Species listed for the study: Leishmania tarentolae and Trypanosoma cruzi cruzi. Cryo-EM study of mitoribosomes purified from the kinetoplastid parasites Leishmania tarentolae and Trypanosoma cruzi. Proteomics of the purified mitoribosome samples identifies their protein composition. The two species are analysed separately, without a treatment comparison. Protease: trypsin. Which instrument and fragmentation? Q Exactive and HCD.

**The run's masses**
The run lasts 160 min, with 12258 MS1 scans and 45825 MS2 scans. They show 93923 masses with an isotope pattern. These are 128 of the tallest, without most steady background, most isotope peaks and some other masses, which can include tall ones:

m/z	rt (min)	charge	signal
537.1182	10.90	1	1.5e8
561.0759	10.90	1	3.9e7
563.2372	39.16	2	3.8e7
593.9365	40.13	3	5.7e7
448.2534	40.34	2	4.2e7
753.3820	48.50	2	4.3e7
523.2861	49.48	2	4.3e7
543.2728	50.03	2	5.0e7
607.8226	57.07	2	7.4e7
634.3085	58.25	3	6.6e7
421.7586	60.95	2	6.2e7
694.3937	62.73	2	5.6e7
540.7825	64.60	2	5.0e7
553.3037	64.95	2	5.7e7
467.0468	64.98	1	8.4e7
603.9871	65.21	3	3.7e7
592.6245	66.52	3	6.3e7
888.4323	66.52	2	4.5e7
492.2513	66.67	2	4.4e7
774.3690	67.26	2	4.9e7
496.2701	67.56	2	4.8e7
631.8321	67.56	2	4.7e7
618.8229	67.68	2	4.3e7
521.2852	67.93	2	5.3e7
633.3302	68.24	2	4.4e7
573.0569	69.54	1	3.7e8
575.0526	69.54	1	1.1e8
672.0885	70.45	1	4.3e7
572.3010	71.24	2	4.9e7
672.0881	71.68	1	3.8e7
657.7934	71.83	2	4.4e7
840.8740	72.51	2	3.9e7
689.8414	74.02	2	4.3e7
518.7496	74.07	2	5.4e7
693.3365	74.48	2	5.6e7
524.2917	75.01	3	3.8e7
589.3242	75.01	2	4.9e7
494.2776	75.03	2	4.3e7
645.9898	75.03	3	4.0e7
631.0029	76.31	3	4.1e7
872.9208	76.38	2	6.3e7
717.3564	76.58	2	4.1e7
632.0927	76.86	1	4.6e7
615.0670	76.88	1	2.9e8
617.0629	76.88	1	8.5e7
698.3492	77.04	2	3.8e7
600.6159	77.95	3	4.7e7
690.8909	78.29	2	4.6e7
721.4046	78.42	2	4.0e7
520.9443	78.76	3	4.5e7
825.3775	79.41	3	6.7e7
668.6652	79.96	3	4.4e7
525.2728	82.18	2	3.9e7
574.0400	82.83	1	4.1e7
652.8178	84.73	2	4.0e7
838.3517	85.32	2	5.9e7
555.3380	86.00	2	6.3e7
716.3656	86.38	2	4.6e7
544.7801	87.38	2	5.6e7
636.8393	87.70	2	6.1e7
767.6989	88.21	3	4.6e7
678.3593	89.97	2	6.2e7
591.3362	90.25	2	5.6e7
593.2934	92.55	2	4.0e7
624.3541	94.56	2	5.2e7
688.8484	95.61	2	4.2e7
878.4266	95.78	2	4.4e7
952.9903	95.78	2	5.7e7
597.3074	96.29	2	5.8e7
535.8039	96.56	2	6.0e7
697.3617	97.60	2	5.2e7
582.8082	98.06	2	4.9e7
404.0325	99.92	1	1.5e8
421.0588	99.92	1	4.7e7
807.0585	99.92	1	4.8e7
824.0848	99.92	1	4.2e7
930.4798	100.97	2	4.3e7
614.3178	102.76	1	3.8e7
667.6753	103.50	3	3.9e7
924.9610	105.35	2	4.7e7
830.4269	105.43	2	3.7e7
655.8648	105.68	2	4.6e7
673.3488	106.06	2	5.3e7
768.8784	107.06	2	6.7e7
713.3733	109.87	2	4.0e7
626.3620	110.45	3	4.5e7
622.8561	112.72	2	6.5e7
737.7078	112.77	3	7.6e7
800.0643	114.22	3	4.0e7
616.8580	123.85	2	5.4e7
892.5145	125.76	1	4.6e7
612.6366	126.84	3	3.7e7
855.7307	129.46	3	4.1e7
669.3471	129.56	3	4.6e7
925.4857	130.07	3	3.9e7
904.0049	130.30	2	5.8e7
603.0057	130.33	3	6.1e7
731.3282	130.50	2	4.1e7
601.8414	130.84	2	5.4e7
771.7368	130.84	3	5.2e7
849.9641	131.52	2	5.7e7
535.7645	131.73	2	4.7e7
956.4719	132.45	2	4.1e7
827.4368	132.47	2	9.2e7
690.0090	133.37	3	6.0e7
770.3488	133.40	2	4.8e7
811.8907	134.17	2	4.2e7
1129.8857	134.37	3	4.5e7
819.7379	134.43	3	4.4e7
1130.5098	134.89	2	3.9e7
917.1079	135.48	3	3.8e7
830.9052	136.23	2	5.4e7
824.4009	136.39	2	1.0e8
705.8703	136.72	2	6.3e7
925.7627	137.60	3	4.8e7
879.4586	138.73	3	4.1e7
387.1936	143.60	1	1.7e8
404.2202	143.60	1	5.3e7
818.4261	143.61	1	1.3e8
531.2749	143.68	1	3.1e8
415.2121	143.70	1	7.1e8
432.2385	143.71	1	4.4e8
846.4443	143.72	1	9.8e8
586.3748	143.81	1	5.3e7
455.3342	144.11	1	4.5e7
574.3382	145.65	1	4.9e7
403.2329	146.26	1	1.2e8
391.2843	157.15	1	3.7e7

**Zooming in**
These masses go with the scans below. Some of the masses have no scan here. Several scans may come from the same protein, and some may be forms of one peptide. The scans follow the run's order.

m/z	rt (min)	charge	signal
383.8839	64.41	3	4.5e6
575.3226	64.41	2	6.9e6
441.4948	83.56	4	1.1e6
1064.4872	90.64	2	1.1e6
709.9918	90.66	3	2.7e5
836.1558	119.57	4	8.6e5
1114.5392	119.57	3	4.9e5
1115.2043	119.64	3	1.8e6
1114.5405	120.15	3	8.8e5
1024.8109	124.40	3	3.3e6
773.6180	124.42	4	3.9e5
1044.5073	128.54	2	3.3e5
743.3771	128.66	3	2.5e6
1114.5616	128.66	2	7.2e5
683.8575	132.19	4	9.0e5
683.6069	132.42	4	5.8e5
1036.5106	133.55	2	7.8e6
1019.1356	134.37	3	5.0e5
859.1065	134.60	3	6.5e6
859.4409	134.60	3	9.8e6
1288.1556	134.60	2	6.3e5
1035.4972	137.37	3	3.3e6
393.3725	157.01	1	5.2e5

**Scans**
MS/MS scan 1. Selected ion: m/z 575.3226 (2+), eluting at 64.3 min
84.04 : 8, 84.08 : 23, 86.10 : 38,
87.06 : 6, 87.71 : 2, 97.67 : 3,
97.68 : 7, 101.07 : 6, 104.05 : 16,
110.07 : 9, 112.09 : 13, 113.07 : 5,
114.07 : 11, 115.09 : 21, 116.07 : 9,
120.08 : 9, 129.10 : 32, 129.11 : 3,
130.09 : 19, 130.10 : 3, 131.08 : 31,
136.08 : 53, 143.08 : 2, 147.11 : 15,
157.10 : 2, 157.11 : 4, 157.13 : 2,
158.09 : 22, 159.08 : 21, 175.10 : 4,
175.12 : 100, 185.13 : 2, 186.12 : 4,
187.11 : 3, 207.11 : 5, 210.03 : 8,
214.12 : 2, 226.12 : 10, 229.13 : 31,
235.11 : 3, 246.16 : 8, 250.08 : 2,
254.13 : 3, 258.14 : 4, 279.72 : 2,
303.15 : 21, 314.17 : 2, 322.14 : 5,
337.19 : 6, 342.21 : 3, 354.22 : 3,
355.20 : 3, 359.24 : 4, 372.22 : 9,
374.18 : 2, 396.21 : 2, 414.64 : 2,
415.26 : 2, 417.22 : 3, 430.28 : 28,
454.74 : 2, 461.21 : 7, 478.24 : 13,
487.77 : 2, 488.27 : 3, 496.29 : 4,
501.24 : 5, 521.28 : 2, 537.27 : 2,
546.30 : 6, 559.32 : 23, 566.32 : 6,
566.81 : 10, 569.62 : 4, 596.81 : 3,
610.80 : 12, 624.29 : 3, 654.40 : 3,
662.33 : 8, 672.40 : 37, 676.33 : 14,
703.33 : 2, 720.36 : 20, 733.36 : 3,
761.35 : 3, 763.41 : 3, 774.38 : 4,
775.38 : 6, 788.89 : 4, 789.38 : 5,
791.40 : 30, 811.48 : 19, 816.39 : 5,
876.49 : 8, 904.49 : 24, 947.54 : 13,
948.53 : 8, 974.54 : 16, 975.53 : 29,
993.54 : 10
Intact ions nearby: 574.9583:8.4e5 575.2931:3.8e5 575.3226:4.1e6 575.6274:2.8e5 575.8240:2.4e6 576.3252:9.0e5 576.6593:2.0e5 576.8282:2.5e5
Peak labels: immonium E-H2O 84.04; immonium L/I 86.10; immonium R-NH3 112.09; immonium R 129.11; a(2) 131.08; immonium Y 136.08; y(1)-H2O 157.11; AI-CO internal 157.13; y(1)-NH3 158.09; b(2) 159.08; y(1) 175.12; AI internal 185.13; AY-CO internal 207.11; y(2)-NH3 229.13; AY internal 235.11; y(2) 246.16; LEA internal 314.17; b(3) 322.14; y(3)-NH3 342.21; y(3) 359.24; b(7)++ 396.21; y(4) 430.28; b(4)-NH3 461.21; b(4) 478.24; y(8)-NH3++ 487.77; y(8)++ 496.29; y(5) 559.32; prec-H2O++ 566.32; prec-NH3++ 566.81; y(6)-H2O 654.40; y(6) 672.40; b(6) 720.36; a(7) 763.41; b(7)-NH3 774.38; b(7) 791.40; y(7)-NH3 811.48; a(8) 876.49; b(8) 904.49; a(9) 947.54; y(8)-NH3 974.54; b(9) 975.53
Candidates:
1. SAYRLEAIAR | 0.99
Protein: Uncharacterized protein (LtaPh_1912651, A0A640KEC3)

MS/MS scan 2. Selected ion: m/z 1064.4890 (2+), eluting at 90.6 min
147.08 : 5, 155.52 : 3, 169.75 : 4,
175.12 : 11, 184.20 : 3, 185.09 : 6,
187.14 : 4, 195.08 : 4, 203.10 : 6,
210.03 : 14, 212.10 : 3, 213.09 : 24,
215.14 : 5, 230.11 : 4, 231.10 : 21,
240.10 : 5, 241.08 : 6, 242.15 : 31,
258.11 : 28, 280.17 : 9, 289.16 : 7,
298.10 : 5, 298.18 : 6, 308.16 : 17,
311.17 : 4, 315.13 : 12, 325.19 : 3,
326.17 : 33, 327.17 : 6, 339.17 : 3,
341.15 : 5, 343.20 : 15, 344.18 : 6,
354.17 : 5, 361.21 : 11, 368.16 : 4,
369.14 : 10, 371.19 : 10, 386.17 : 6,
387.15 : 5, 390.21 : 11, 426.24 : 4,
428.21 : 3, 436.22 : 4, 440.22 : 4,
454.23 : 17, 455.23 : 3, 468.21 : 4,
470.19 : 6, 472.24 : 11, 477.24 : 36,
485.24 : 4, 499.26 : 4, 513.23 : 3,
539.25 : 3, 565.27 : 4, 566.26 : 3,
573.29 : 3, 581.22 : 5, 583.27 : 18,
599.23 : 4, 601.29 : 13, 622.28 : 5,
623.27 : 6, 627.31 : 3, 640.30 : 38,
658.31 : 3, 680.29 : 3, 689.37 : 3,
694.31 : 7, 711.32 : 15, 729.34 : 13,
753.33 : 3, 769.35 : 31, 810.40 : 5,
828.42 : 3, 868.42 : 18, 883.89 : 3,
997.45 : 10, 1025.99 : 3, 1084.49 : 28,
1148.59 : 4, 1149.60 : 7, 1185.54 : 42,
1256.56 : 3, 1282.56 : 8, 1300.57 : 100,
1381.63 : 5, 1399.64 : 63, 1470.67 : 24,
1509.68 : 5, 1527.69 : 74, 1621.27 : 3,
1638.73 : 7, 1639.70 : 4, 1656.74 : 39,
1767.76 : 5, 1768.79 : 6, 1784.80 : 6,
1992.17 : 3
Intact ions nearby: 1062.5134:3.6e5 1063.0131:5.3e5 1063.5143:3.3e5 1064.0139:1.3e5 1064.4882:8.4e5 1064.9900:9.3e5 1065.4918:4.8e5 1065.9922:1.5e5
Peak labels: y(1) 175.12; TL-CO internal 187.14; a(2) 203.10; b(2)-H2O 213.09; TL internal 215.14; QE-CO internal 230.11; b(2) 231.10; QE-H2O internal 240.10; LQ internal 242.15; QE internal 258.11; y(2) 289.16; QEG internal 315.13; TLQ-H2O internal 325.19; b(3)-H2O 326.17; TLQ internal 343.20; b(3) 344.18; LQE internal 371.19; QEGA internal 386.17; y(3) 390.21; LQEG internal 428.21; b(4)-H2O 454.23; b(4) 472.24; y(4) 477.24; a(5) 573.29; b(5)-H2O 583.27; b(5) 601.29; y(5) 640.30; b(6) 658.31; b(7)-H2O 711.32; b(7) 729.34; y(6) 769.35; b(8)-H2O 810.40; b(8) 828.42; y(7) 868.42; y(16)-H2O++ 883.89; y(8) 997.45; y(9) 1084.49; y(10) 1185.54; y(11)-H2O 1282.56; y(11) 1300.57; y(12)-H2O 1381.63; y(12) 1399.64; y(13) 1470.67; y(14)-H2O 1509.68; y(14) 1527.69; y(15)-H2O 1638.73; y(15)-NH3 1639.70; y(15) 1656.74; y(16)-NH3 1767.76; y(16) 1784.80
Candidates:
1. ETLQEGAVDTSEVEYSTNR | 0.99
Protein: Uncharacterized protein (LtaPh_1912651, A0A640KEC3)

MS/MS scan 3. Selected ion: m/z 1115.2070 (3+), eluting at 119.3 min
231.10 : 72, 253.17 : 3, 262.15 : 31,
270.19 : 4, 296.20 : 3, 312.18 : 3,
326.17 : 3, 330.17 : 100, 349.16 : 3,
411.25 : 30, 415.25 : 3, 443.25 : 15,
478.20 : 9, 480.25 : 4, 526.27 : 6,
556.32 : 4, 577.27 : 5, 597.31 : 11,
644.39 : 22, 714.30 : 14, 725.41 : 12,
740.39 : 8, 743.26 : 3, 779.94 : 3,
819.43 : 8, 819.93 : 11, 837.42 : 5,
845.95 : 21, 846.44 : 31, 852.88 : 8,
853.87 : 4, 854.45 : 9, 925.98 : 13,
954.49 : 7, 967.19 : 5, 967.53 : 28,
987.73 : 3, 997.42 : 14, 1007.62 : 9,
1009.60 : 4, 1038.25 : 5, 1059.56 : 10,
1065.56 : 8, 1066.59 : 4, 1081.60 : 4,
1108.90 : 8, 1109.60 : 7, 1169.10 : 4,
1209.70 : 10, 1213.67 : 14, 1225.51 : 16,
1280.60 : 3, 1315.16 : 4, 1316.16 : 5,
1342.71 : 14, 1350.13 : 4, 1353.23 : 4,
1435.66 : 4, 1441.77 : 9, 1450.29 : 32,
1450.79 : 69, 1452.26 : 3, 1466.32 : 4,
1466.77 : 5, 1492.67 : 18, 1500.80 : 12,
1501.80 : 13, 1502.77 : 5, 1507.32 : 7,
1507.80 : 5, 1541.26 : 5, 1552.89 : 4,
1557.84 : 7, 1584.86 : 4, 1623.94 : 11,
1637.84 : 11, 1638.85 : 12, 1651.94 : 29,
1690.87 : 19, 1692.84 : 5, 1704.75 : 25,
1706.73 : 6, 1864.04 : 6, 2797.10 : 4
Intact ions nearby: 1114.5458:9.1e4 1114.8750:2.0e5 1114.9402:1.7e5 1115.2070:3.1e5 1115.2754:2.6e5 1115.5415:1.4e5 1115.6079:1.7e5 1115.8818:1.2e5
Peak labels: b(2)-NH3 253.17; y(2) 262.15; b(2) 270.19; b(5) 644.39; y(6) 714.30; b(16)++ 819.43; b(16)++ 13C 819.93; y(16)++ 852.88; y(9) 997.42; y(11) 1225.51; y(13) 1435.66; y(14) 1492.67; b(15) 1500.80; b(15) 13C 1501.80; b(16) 1637.84; b(16) 13C 1638.85; y(16) 1704.75
Candidates:
1. IRQFVPPGGGASVSFHPDGPLPMPADSYSDSR with an M+2 precursor | 0.90
Protein: Uncharacterized protein (LtaPh_1912651, A0A640KEC3)

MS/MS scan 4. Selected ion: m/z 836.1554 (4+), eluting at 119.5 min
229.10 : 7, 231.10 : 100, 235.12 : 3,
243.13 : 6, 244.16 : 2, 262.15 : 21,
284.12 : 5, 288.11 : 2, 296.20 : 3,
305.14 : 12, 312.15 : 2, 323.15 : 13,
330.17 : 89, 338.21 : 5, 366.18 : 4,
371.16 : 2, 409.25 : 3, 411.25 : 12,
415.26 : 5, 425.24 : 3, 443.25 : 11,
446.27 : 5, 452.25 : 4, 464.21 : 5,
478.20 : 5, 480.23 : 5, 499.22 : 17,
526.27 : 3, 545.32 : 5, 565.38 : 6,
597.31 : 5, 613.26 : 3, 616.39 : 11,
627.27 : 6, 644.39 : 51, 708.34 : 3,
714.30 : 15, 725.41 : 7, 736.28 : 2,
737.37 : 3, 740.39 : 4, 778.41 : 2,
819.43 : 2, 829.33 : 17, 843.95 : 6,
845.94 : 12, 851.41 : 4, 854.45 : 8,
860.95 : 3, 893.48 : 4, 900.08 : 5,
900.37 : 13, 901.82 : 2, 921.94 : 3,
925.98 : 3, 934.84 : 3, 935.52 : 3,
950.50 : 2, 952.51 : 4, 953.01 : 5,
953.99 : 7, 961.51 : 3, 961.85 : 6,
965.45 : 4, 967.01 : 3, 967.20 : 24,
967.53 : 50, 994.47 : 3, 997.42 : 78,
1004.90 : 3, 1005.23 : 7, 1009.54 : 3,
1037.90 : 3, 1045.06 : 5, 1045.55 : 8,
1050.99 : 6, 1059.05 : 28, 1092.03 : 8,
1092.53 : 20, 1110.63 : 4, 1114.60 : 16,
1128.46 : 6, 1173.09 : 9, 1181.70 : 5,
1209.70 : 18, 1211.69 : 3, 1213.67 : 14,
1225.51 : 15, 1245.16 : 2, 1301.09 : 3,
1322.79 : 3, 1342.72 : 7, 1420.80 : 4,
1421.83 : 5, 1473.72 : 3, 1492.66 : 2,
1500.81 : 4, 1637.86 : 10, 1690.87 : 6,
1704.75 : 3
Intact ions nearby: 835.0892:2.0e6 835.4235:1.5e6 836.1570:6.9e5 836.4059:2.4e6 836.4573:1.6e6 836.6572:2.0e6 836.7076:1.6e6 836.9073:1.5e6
Peak labels: y(2) 262.15; PAD internal 284.12; y(5)-H2O++ 305.14; PPGGG internal 366.18; PADS internal 371.16; y(4) 464.21; y(9)++ 499.22; b(4) 545.32; y(11)++ 613.26; a(5) 616.39; y(5) 627.27; b(5) 644.39; y(6) 714.30; b(16)++ 819.43; y(7) 829.33; y(27)+++ 900.08; y(8) 900.37; b(9)-NH3 935.52; y(9) 997.42; b(21)++ 1059.05; y(10) 1128.46; b(23)++ 1173.09; y(11) 1225.51; y(26)++ 1301.09; b(15) 1500.81; b(16) 1637.86; y(16) 1704.75
Candidates:
1. IRQFVPPGGGASVSFHPDGPLPMPADSYSDSR | 0.99
Protein: Uncharacterized protein (LtaPh_1912651, A0A640KEC3)
Probable co-eluting peptide: TEVLPVVIRPPTSYVPNHEVFLEKADVHR, charge 4, m/z 836.21; its peaks: b(2) 231.10; b(3) 330.17; y(3) 411.25; b(4) 443.25; y(4) 526.27; y(5) 597.31; y(6) 725.41; y(7) 854.45; y(8) 967.53; y(9) 1114.60; y(10) 1213.67; y(11) 1342.72; y(14) 1690.87

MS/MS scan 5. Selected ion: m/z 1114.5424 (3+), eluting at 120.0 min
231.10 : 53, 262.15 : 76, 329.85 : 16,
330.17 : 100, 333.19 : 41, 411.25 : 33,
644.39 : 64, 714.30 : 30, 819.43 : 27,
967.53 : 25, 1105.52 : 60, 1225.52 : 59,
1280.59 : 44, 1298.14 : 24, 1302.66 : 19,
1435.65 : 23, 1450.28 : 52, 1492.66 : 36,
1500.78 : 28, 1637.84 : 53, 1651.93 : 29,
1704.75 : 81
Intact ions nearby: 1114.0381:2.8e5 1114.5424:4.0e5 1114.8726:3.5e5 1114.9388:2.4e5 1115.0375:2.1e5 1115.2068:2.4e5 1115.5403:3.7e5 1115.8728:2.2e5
The same neutral mass as scan 4, in a different charge state. Shared peaks include that scan's b(5), b(15), b(16), b(16)++, y(2), y(6), y(11) and y(16).
Peak labels: y(2) 262.15; b(5) 644.39; y(6) 714.30; b(16)++ 819.43; y(11) 1225.52; y(13) 1435.65; y(14) 1492.66; b(15) 1500.78; b(16) 1637.84; y(16) 1704.75
Candidates:
1. IRQFVPPGGGASVSFHPDGPLPMPADSYSDSR | 0.90
Protein: Uncharacterized protein (LtaPh_1912651, A0A640KEC3)

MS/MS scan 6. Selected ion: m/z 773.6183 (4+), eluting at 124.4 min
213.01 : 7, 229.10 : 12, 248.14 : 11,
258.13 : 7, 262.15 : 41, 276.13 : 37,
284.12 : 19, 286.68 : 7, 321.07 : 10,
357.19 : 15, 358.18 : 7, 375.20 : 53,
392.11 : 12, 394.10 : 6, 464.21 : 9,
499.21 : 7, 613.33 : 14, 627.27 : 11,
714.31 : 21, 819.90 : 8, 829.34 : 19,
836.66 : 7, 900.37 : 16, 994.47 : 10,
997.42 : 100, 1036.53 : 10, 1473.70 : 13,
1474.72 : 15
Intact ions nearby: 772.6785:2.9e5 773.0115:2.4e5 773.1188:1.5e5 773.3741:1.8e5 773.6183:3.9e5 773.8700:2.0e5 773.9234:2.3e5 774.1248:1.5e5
Peak labels: a(2) 248.14; b(2)-H2O 258.13; y(2) 262.15; b(2) 276.13; PAD internal 284.12; b(3)-H2O 357.19; b(3)-NH3 358.18; b(3) 375.20; y(4) 464.21; y(9)++ 499.21; y(5) 627.27; y(6) 714.31; y(7) 829.34; y(8) 900.37; y(9) 997.42
Candidates:
1. QFVPPGGGASVSFHPDGPLPM(ox)PADSYSDSR with an M+3 precursor | 0.85
Protein: Uncharacterized protein (LtaPh_1912651, A0A640KEC3)

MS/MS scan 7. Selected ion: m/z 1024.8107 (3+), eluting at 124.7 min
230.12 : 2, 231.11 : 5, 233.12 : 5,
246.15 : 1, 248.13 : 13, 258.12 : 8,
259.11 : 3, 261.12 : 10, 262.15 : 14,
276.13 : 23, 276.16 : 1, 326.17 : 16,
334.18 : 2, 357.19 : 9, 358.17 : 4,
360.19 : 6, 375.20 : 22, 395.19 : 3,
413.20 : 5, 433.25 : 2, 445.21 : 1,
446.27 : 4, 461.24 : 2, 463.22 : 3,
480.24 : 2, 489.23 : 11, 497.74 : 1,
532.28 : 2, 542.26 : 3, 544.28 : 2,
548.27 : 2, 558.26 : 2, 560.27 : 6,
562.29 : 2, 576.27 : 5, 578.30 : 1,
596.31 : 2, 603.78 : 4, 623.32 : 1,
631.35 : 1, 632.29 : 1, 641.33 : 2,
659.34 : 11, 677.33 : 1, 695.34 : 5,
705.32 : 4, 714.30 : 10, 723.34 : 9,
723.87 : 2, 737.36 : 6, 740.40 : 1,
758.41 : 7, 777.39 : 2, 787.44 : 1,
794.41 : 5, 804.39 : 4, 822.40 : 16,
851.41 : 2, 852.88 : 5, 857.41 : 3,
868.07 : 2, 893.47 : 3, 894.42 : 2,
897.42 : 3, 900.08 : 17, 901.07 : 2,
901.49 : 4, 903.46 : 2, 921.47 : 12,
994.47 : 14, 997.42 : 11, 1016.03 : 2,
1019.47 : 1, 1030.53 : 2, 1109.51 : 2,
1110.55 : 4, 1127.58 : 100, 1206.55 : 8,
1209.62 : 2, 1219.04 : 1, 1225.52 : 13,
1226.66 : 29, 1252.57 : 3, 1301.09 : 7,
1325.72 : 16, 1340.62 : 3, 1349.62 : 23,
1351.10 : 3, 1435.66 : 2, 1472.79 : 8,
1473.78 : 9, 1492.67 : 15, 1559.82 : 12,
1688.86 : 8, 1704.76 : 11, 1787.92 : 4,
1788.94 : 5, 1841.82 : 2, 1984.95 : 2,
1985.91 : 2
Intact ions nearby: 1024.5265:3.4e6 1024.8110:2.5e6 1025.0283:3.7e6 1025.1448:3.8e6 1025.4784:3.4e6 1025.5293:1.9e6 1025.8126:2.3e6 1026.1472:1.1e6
Relative to scan 4, this peptide measures about 269.18 Da lighter. The peaks in common include that scan's y(6), y(9), y(11), y(16), y(26)++ and y(27)+++. Shifted by that mass: that scan's b(4) to 276.13 (b(2) here), b(5) to 375.20 (b(3) here).
Peak labels: b(2)-NH3 259.11; b(2) 276.13; VSF internal 334.18; b(3)-H2O 357.19; b(3)-NH3 358.17; b(3) 375.20; PDGPL internal 480.24; y(6) 714.30; b(8)-NH3 723.34; y(16)++ 852.88; y(27)+++ 900.08; y(9) 997.42; y(11) 1225.52; y(25)++ 1252.57; y(26)++ 1301.09; y(27)-H2O++ 1340.62; y(27)++ 1349.62; y(13) 1435.66; y(14) 1492.67; y(16) 1704.76; y(17) 1841.82
Candidates:
1. QFVPPGGGASVSFHPDGPLPMPADSYSDSR | 0.90
Protein: Uncharacterized protein (LtaPh_1912651, A0A640KEC3)

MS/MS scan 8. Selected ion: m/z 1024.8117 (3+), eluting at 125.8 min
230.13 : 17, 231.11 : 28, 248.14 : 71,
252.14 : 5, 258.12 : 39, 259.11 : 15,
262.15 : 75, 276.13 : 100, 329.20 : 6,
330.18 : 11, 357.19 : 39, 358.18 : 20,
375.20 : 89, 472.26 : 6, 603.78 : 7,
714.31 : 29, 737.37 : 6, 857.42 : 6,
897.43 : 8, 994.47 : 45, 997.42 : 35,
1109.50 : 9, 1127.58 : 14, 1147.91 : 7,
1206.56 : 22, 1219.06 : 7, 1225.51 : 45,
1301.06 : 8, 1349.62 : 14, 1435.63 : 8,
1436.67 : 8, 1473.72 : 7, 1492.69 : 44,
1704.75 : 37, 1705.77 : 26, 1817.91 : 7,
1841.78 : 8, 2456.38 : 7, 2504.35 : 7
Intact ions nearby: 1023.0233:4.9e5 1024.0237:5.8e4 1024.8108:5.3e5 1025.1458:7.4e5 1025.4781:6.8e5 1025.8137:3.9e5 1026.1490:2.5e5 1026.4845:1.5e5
Same precursor as scan 7. Recurring here: that scan's y(6), y(9), y(11), y(13), y(14), y(16), y(17) and y(27)++.
Peak labels: a(2) 248.14; PPG internal 252.14; b(2)-H2O 258.12; b(2)-NH3 259.11; y(2) 262.15; b(2) 276.13; b(3)-H2O 357.19; b(3)-NH3 358.18; b(3) 375.20; b(4) 472.26; y(6) 714.31; y(9) 997.42; y(11) 1225.51; y(27)++ 1349.62; y(13) 1435.63; y(14) 1492.69; y(16) 1704.75; y(17) 1841.78
Candidates:
1. QFVPPGGGASVSFHPDGPLPMPADSYSDSR | 0.90
Protein: Uncharacterized protein (LtaPh_1912651, A0A640KEC3)

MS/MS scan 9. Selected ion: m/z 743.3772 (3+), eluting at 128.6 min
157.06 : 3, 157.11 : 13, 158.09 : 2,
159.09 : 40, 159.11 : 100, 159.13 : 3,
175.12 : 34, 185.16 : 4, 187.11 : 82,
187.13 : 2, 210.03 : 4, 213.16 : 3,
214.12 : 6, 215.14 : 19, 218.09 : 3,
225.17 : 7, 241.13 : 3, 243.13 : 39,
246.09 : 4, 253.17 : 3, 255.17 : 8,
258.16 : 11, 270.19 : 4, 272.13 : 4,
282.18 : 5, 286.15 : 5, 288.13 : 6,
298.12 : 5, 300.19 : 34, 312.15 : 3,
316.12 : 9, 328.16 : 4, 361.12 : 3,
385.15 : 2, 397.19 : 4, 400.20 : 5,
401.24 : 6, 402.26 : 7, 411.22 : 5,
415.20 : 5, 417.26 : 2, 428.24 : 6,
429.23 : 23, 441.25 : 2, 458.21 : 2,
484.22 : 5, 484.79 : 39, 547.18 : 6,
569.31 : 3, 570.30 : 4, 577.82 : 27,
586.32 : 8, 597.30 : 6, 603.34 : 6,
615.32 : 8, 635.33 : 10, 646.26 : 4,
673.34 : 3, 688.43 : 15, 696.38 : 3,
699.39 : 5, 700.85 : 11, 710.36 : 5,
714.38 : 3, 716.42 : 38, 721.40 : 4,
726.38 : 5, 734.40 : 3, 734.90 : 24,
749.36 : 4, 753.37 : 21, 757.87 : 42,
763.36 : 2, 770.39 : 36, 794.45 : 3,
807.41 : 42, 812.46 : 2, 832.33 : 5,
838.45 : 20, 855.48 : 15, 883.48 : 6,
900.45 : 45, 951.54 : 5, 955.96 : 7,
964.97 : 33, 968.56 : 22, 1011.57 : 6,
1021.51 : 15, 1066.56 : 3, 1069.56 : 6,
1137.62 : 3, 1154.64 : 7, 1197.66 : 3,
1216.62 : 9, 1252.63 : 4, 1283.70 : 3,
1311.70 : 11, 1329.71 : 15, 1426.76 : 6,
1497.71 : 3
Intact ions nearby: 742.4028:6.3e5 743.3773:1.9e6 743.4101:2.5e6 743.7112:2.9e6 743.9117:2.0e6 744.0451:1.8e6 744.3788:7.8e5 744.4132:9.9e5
Peak labels: y(1)-H2O 157.11; y(1)-NH3 158.09; immonium W 159.09; a(2) 159.11; y(1) 175.12; VI-CO internal 185.16; b(2) 187.11; VI internal 213.16; VN internal 214.12; IE-CO internal 215.14; NM-CO internal 218.09; IE internal 243.13; NM internal 246.09; WV-CO internal 258.16; b(3)-H2O 282.18; WV internal 286.15; b(3) 300.19; NMD internal 361.12; EWV-H2O internal 397.19; WVN internal 400.20; a(4) 401.24; y(3) 402.26; b(4)-H2O 411.22; EWV internal 415.20; y(7)++ 428.24; b(4) 429.23; y(8)++ 484.79; y(10)-NH3++ 569.31; y(10)++ 577.82; b(5)-H2O 597.30; b(5) 615.32; y(11)++ 635.33; b(6)-H2O 696.38; y(12)++ 700.85; b(6) 714.38; y(13)-NH3++ 749.36; y(13)++ 757.87; y(14)++ 807.41; y(7)-NH3 838.45; y(7) 855.48; y(15)++ 900.45; y(8)-NH3 951.54; y(16)-H2O++ 955.96; y(16)++ 964.97; y(8) 968.56; y(17)++ 1021.51; y(9)-NH3 1066.56; y(11)-NH3 1252.63; y(13)-NH3 1497.71
Candidates:
1. SVIEWVNMDADIPVQEARR | 0.99
Protein: Uncharacterized protein (LtaPh_1912651, A0A640KEC3)
Probable co-eluting peptide: RIFWIPPTWNR, charge 2, m/z 743.41; its peaks: b(2) 270.19; b(3) 417.26; b(4) 603.34; y(5) 673.34; b(5) 716.42; y(6) 770.39; y(7) 883.48; y(8) 1069.56; b(9) 1197.66; y(9) 1216.62; b(10) 1311.70; y(10) 1329.71

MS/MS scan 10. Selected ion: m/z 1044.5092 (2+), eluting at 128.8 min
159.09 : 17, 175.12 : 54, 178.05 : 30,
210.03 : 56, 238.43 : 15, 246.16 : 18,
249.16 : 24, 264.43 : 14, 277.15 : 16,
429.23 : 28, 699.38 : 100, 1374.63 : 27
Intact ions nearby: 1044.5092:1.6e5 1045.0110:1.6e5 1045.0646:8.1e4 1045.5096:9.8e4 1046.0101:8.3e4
Peak labels: immonium W 159.09; y(1) 175.12; y(2) 246.16; b(4) 429.23; y(6) 699.38; y(12) 1374.63
Candidates:
1. SVIEWVNM(ox)DADIPVQEAR | 0.90
Protein: Uncharacterized protein (LtaPh_1912651, A0A640KEC3)

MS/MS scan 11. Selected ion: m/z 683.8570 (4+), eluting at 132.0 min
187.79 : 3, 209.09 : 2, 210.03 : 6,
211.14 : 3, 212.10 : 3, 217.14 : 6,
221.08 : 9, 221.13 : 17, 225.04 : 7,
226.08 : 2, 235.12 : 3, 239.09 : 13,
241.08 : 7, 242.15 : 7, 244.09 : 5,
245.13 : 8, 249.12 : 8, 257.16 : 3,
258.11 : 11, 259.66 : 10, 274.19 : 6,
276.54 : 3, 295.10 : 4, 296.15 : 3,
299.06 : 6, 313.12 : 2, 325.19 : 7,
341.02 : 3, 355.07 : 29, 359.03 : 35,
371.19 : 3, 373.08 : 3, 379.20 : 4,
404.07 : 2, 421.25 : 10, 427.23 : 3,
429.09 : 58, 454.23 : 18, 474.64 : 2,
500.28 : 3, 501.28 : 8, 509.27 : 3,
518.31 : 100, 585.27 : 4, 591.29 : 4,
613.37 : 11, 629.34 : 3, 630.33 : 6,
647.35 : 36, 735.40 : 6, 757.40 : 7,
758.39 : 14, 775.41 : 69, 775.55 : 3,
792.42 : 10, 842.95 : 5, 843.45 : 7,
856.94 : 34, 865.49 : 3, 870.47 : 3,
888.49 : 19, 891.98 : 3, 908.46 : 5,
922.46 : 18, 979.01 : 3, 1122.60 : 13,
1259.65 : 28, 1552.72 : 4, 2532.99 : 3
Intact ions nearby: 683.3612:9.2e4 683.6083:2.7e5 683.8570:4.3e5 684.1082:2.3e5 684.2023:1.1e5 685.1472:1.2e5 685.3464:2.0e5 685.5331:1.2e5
Peak labels: PI internal 211.14; MI-CO internal 217.14; NE-H2O internal 226.08; HP internal 235.12; IQ internal 242.15; NE internal 244.09; MI internal 245.13; y(2)-NH3 257.16; QE internal 258.11; y(4)++ 259.66; y(2) 274.19; PIN internal 325.19; y(6)-H2O++ 379.20; y(3) 421.25; PINE internal 454.23; b(4) 500.28; y(4)-NH3 501.28; y(4) 518.31; PINEM internal 585.27; b(5) 613.37; y(5)-H2O 629.34; b(10)++ 630.33; y(5) 647.35; b(12)++ 735.40; y(6)-H2O 757.40; y(6)-NH3 758.39; y(6) 775.41; b(13)++ 792.42; b(14)++ 856.94; y(7) 888.49; b(15)++ 922.46; b(16)++ 979.01; b(9) 1122.60; b(10) 1259.65
Candidates:
1. RETLLYFQAHPINEMIQEPFVR with an M+1 precursor | 0.99
Protein: Uncharacterized protein (LtaPh_1912651, A0A640KEC3)

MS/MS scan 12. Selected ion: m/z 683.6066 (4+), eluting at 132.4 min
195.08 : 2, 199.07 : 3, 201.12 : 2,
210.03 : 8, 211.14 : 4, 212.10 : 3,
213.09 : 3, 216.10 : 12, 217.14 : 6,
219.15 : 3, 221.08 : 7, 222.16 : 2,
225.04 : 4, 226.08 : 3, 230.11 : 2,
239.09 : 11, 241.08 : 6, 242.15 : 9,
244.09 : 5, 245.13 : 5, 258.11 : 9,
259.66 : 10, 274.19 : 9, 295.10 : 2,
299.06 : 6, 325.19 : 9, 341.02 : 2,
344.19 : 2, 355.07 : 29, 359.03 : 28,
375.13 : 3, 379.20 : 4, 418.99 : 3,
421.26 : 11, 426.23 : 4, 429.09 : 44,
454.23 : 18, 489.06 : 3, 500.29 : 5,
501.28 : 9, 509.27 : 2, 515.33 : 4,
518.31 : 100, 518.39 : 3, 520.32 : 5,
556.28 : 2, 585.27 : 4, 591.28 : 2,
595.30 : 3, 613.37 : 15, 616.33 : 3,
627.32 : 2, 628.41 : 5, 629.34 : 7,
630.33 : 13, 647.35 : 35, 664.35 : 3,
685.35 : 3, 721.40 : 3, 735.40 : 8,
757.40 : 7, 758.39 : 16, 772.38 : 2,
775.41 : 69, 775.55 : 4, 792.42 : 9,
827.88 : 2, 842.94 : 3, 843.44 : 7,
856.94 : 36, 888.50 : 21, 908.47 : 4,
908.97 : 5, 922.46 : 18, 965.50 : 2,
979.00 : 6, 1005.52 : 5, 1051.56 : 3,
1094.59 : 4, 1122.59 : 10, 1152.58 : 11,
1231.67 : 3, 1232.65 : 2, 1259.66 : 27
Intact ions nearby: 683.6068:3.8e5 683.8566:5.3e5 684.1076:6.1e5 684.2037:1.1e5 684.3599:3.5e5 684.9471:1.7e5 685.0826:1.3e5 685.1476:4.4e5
Peak labels: PI internal 211.14; NE-CO internal 216.10; PF-CO internal 217.14; NE-H2O internal 226.08; QE-CO internal 230.11; IQ internal 242.15; NE internal 244.09; PF internal 245.13; QE internal 258.11; y(4)++ 259.66; y(2) 274.19; PIN internal 325.19; PFV internal 344.19; NEM internal 375.13; y(6)-H2O++ 379.20; y(3) 421.26; PINE internal 454.23; b(4) 500.29; y(4)-NH3 501.28; y(4) 518.31; PINEM internal 585.27; b(5) 613.37; y(5)-H2O 629.34; b(10)++ 630.33; y(5) 647.35; b(12)++ 735.40; y(6)-H2O 757.40; y(6)-NH3 758.39; y(6) 775.41; b(13)++ 792.42; b(14)++ 856.94; y(7) 888.50; b(15)++ 922.46; b(16)++ 979.00; b(8) 1051.56; b(9) 1122.59; a(10) 1231.67; b(10) 1259.66
Candidates:
1. RETLLYFQAHPINEMIQEPFVR | 0.99
Protein: Uncharacterized protein (LtaPh_1912651, A0A640KEC3)

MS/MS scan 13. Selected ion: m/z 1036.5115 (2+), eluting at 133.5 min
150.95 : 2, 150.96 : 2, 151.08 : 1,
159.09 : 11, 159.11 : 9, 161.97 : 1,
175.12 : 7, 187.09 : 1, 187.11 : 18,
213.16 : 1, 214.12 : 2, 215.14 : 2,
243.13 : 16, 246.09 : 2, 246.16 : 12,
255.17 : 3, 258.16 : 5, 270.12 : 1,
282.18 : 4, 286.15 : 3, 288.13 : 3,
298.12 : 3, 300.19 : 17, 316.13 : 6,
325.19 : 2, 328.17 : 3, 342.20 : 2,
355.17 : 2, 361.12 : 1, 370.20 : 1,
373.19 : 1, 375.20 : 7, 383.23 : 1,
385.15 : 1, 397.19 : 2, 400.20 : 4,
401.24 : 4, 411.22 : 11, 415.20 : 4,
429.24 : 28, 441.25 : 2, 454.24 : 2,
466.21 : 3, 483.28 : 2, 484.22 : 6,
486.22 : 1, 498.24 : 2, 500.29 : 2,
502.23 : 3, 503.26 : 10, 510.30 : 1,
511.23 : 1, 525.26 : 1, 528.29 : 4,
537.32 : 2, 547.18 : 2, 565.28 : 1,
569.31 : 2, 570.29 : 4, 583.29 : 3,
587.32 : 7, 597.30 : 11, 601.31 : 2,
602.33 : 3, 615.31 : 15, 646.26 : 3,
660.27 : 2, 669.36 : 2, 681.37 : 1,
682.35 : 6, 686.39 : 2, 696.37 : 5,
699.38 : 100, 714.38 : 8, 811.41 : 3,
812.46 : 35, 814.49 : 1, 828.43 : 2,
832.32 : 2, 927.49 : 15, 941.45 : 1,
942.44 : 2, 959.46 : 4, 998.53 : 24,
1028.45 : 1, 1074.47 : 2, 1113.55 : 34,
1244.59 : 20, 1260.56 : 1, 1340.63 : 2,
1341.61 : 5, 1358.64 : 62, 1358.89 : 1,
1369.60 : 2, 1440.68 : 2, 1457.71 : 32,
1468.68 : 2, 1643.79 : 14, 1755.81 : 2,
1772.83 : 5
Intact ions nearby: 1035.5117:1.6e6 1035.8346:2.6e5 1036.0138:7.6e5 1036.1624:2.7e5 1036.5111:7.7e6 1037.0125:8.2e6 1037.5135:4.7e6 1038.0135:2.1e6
Relative to scan 10, the neutral mass is about 16.00 Da lighter. Shared peaks include scan 10's b(4), y(1), y(2) and y(6). Moved by the same mass: scan 10's y(12) to 1358.64.
Peak labels: immonium W 159.09; a(2) 159.11; y(1) 175.12; b(2) 187.11; VI internal 213.16; VN internal 214.12; IE-CO internal 215.14; IE internal 243.13; NM internal 246.09; y(2) 246.16; WV-CO internal 258.16; b(3)-H2O 282.18; WV internal 286.15; b(3) 300.19; PVQ internal 325.19; VIE internal 342.20; NMD internal 361.12; y(3) 375.20; EWV-H2O internal 397.19; WVN internal 400.20; a(4) 401.24; b(4)-H2O 411.22; EWV internal 415.20; b(4) 429.24; y(4) 503.26; PVQEA internal 525.26; VIEW internal 528.29; a(5) 587.32; b(5)-H2O 597.30; y(5) 602.33; b(5) 615.31; y(6)-H2O 681.37; y(6)-NH3 682.35; a(6) 686.39; b(6)-H2O 696.37; y(6) 699.38; b(6) 714.38; b(7)-NH3 811.41; y(7) 812.46; y(8) 927.49; b(8)-H2O 941.45; b(8)-NH3 942.44; b(8) 959.46; y(9) 998.53; y(10) 1113.55; y(11) 1244.59; b(11) 1260.56; y(12)-H2O 1340.63; y(12)-NH3 1341.61; y(12) 1358.64; y(13)-NH3 1440.68; y(13) 1457.71; y(14) 1643.79; y(15)-NH3 1755.81; y(15) 1772.83
Candidates:
1. SVIEWVNMDADIPVQEAR | 0.99
Protein: Uncharacterized protein (LtaPh_1912651, A0A640KEC3)

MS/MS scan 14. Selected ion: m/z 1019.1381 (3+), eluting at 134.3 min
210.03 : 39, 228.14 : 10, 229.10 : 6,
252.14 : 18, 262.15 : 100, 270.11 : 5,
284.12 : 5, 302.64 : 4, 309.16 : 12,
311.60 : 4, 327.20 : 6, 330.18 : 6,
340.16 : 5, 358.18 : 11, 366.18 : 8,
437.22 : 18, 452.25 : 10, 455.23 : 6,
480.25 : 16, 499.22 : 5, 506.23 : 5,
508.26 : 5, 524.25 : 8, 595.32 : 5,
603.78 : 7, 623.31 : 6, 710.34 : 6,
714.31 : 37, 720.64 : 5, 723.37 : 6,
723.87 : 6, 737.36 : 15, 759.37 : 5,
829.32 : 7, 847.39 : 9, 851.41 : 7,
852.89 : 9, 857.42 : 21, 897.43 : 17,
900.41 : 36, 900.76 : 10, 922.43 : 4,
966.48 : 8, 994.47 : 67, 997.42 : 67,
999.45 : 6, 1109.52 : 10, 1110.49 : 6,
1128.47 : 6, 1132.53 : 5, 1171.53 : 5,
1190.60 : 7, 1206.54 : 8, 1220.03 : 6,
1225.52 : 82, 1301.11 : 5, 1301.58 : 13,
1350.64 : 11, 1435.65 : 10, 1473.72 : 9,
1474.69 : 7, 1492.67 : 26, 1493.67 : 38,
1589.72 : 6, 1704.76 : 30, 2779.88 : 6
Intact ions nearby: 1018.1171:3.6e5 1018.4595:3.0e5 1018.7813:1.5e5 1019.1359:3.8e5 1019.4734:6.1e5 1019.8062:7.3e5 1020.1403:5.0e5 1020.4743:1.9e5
Against scan 7, the neutral mass is about 17.02 Da lighter. Recurring here: scan 7's y(6), y(9), y(11), y(13), y(14), y(16), y(16)++ and y(26)++. Shifted by that mass: that scan's b(3) to 358.18.
Peak labels: PM internal 229.10; PPG internal 252.14; y(2) 262.15; PDG internal 270.11; PAD internal 284.12; PPGG internal 309.16; a(3) 330.18; b(3)-H2O 340.16; b(3) 358.18; PPGGG internal 366.18; b(4)-H2O 437.22; b(4) 455.23; PDGPL internal 480.25; y(9)++ 499.22; y(6) 714.31; y(7) 829.32; y(16)++ 852.89; y(9) 997.42; y(10) 1128.47; b(24)++ 1171.53; b(25)-NH3++ 1206.54; y(11) 1225.52; y(26)++ 1301.11; y(13) 1435.65; y(14) 1492.67; y(14) 13C 1493.67; y(16) 1704.76
Candidates:
1. (pyro)-QFVPPGGGASVSFHPDGPLPMPADSYSDSR | 0.90
Protein: Uncharacterized protein (LtaPh_1912651, A0A640KEC3)

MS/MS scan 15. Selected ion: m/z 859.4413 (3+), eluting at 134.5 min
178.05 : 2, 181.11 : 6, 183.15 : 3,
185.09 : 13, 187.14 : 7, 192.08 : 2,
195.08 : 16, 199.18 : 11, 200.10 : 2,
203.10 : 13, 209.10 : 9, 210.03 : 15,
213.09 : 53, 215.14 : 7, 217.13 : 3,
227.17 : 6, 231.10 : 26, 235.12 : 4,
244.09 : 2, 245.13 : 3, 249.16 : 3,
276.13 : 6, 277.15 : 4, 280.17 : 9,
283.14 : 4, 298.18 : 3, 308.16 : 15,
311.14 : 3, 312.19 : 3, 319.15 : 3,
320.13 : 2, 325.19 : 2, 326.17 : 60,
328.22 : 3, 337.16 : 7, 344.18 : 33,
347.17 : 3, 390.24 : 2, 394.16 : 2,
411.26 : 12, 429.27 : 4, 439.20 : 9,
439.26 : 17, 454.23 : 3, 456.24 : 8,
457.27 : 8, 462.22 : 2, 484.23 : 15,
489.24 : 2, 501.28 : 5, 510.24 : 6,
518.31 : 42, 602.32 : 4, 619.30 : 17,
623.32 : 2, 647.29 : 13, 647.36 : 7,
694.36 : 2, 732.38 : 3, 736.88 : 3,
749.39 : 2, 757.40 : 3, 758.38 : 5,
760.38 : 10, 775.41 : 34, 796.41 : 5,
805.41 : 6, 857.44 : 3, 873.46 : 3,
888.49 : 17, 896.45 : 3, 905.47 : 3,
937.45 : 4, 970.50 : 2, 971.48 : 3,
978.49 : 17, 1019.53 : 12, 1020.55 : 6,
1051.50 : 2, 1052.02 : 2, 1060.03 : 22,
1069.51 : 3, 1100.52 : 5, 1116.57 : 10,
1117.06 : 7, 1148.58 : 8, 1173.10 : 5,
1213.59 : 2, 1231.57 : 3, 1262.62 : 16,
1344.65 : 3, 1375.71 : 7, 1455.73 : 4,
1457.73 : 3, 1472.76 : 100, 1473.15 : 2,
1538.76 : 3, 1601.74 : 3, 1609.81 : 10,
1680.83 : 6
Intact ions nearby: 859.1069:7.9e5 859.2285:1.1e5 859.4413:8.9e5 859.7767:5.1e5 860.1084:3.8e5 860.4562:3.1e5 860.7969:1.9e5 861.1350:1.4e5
Peak labels: AH-CO internal 181.11; TL-CO internal 187.14; LL-CO internal 199.18; QA internal 200.10; a(2) 203.10; AH internal 209.10; b(2)-H2O 213.09; TL internal 215.14; PF-CO internal 217.13; LL internal 227.17; b(2) 231.10; HP internal 235.12; NE internal 244.09; PF internal 245.13; LY-CO internal 249.16; FQ internal 276.13; LY internal 277.15; YF-CO internal 283.14; YF internal 311.14; PIN internal 325.19; b(3)-H2O 326.17; TLL internal 328.22; QAH internal 337.16; b(3) 344.18; FQA internal 347.17; LLY internal 390.24; a(4) 429.27; YFQ internal 439.20; b(4)-H2O 439.26; PINE internal 454.23; b(4) 457.27; FQAH internal 484.23; y(4)-NH3 501.28; YFQA internal 510.24; y(4) 518.31; b(5)-H2O 602.32; y(5) 647.36; y(12)++ 736.88; b(6)-H2O 749.39; y(6)-H2O 757.40; y(6)-NH3 758.38; y(6) 775.41; y(13)-H2O++ 796.41; y(13)++ 805.41; y(7) 888.49; y(15)-NH3++ 896.45; y(16)++ 978.49; y(8) 1019.53; y(17)++ 1060.03; b(18)-NH3++ 1069.51; y(18)++ 1116.57; y(9) 1148.58; y(19)++ 1173.10; y(10) 1262.62; y(11) 1375.71; y(12)-NH3 1455.73; y(12) 1472.76; b(13)-H2O 1538.76; y(13) 1609.81
Candidates:
1. ETLLYFQAHPINEMIQEPFVR with an M+1 precursor | 0.99
Protein: Uncharacterized protein (LtaPh_1912651, A0A640KEC3)

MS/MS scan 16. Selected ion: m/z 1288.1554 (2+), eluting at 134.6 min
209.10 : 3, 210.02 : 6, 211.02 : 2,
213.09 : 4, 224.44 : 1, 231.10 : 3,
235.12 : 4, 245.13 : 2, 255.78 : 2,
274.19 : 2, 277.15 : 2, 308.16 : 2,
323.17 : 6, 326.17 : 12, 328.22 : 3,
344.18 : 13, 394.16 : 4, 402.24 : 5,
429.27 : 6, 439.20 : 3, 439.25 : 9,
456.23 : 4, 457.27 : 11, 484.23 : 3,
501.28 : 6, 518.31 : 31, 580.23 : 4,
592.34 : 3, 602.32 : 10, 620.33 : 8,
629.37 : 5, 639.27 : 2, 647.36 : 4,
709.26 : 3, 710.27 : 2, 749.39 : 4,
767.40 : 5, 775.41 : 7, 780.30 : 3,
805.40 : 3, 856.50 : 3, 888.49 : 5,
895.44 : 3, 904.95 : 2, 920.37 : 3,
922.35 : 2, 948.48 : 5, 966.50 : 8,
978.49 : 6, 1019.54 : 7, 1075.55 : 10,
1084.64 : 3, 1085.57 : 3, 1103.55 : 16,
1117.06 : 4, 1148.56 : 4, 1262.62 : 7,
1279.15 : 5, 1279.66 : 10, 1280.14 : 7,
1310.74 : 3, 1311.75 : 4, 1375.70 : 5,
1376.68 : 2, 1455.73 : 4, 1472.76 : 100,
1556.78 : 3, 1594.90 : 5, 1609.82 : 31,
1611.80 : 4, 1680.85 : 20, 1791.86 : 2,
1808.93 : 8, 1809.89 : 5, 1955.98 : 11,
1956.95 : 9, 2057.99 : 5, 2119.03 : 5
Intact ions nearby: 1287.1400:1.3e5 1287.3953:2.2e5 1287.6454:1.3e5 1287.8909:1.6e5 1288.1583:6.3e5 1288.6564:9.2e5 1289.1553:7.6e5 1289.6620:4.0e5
Relative to scan 12, the neutral mass is about 156.10 Da lighter. Recurring here: that scan's y(2), y(4), y(5), y(6) and y(7). Moved by the same mass: scan 12's b(4) to 344.18 (b(3) here), b(5) to 457.27 (b(4) here), b(9) to 966.50 (b(8) here), b(10) to 1103.55 (b(9) here).
Peak labels: AH internal 209.10; b(2)-H2O 213.09; b(2) 231.10; HP internal 235.12; y(2) 274.19; LY internal 277.15; b(3)-H2O 326.17; TLL internal 328.22; b(3) 344.18; a(4) 429.27; b(4)-H2O 439.25; b(4) 457.27; FQAH internal 484.23; y(4)-NH3 501.28; y(4) 518.31; a(5) 592.34; b(5)-H2O 602.32; b(5) 620.33; y(5) 647.36; b(6)-H2O 749.39; b(6) 767.40; y(6) 775.41; y(13)++ 805.40; y(7) 888.49; y(15)++ 904.95; b(8)-H2O 948.48; b(8) 966.50; y(16)++ 978.49; y(8) 1019.54; a(9) 1075.55; b(9) 1103.55; y(9) 1148.56; y(10) 1262.62; prec-H2O++ 1279.15; prec-H2O++ 13C 1279.66; y(11) 1375.70; y(12)-NH3 1455.73; y(12) 1472.76; b(13) 1556.78; y(13) 1609.82; y(14) 1680.85; y(15)-NH3 1791.86; y(15) 1808.93; y(16) 1955.98; b(17) 2057.99; y(17) 2119.03
Candidates:
1. ETLLYFQAHPINEMIQEPFVR | 0.99
Protein: Uncharacterized protein (LtaPh_1912651, A0A640KEC3)

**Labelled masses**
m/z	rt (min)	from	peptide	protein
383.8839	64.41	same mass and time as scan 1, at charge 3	SAYRLEAIAR	Uncharacterized protein (A0A640KEC3)
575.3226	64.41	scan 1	SAYRLEAIAR	Uncharacterized protein (A0A640KEC3)
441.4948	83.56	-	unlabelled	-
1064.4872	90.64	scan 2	ETLQEGAVDTSEVEYSTNR	Uncharacterized protein (A0A640KEC3)
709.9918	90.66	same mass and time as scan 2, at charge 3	ETLQEGAVDTSEVEYSTNR	Uncharacterized protein (A0A640KEC3)
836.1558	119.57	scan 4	IRQFVPPGGGASVSFHPDGPLPMPADSYSDSR	Uncharacterized protein (A0A640KEC3)
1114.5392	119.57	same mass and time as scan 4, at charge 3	IRQFVPPGGGASVSFHPDGPLPMPADSYSDSR	Uncharacterized protein (A0A640KEC3)
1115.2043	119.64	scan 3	IRQFVPPGGGASVSFHPDGPLPMPADSYSDSR with an M+2 precursor	Uncharacterized protein (A0A640KEC3)
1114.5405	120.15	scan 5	IRQFVPPGGGASVSFHPDGPLPMPADSYSDSR	Uncharacterized protein (A0A640KEC3)
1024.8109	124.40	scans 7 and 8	QFVPPGGGASVSFHPDGPLPMPADSYSDSR	Uncharacterized protein (A0A640KEC3)
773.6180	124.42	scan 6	QFVPPGGGASVSFHPDGPLPM(ox)PADSYSDSR with an M+3 precursor	Uncharacterized protein (A0A640KEC3)
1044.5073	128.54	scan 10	SVIEWVNM(ox)DADIPVQEAR	Uncharacterized protein (A0A640KEC3)
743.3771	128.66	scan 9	SVIEWVNMDADIPVQEARR	Uncharacterized protein (A0A640KEC3)
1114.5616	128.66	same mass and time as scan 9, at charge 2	SVIEWVNMDADIPVQEARR	Uncharacterized protein (A0A640KEC3)
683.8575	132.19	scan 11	RETLLYFQAHPINEMIQEPFVR with an M+1 precursor	Uncharacterized protein (A0A640KEC3)
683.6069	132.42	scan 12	RETLLYFQAHPINEMIQEPFVR	Uncharacterized protein (A0A640KEC3)
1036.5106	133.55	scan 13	SVIEWVNMDADIPVQEAR	Uncharacterized protein (A0A640KEC3)
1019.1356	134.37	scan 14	(pyro)-QFVPPGGGASVSFHPDGPLPMPADSYSDSR	Uncharacterized protein (A0A640KEC3)
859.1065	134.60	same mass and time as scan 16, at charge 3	ETLLYFQAHPINEMIQEPFVR	Uncharacterized protein (A0A640KEC3)
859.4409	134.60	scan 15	ETLLYFQAHPINEMIQEPFVR with an M+1 precursor	Uncharacterized protein (A0A640KEC3)
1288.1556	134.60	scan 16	ETLLYFQAHPINEMIQEPFVR	Uncharacterized protein (A0A640KEC3)
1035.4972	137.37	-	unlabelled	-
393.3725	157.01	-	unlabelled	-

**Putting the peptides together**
- Scans 1, 2, 3, 4, 5, 6, 7, 8, 9, 10, 11, 12, 13, 14, 15 and 16: 8 peptides of Uncharacterized protein (LtaPh_1912651, A0A640KEC3). These scans cover residues 459-487 and 490-562 of its 915 residues.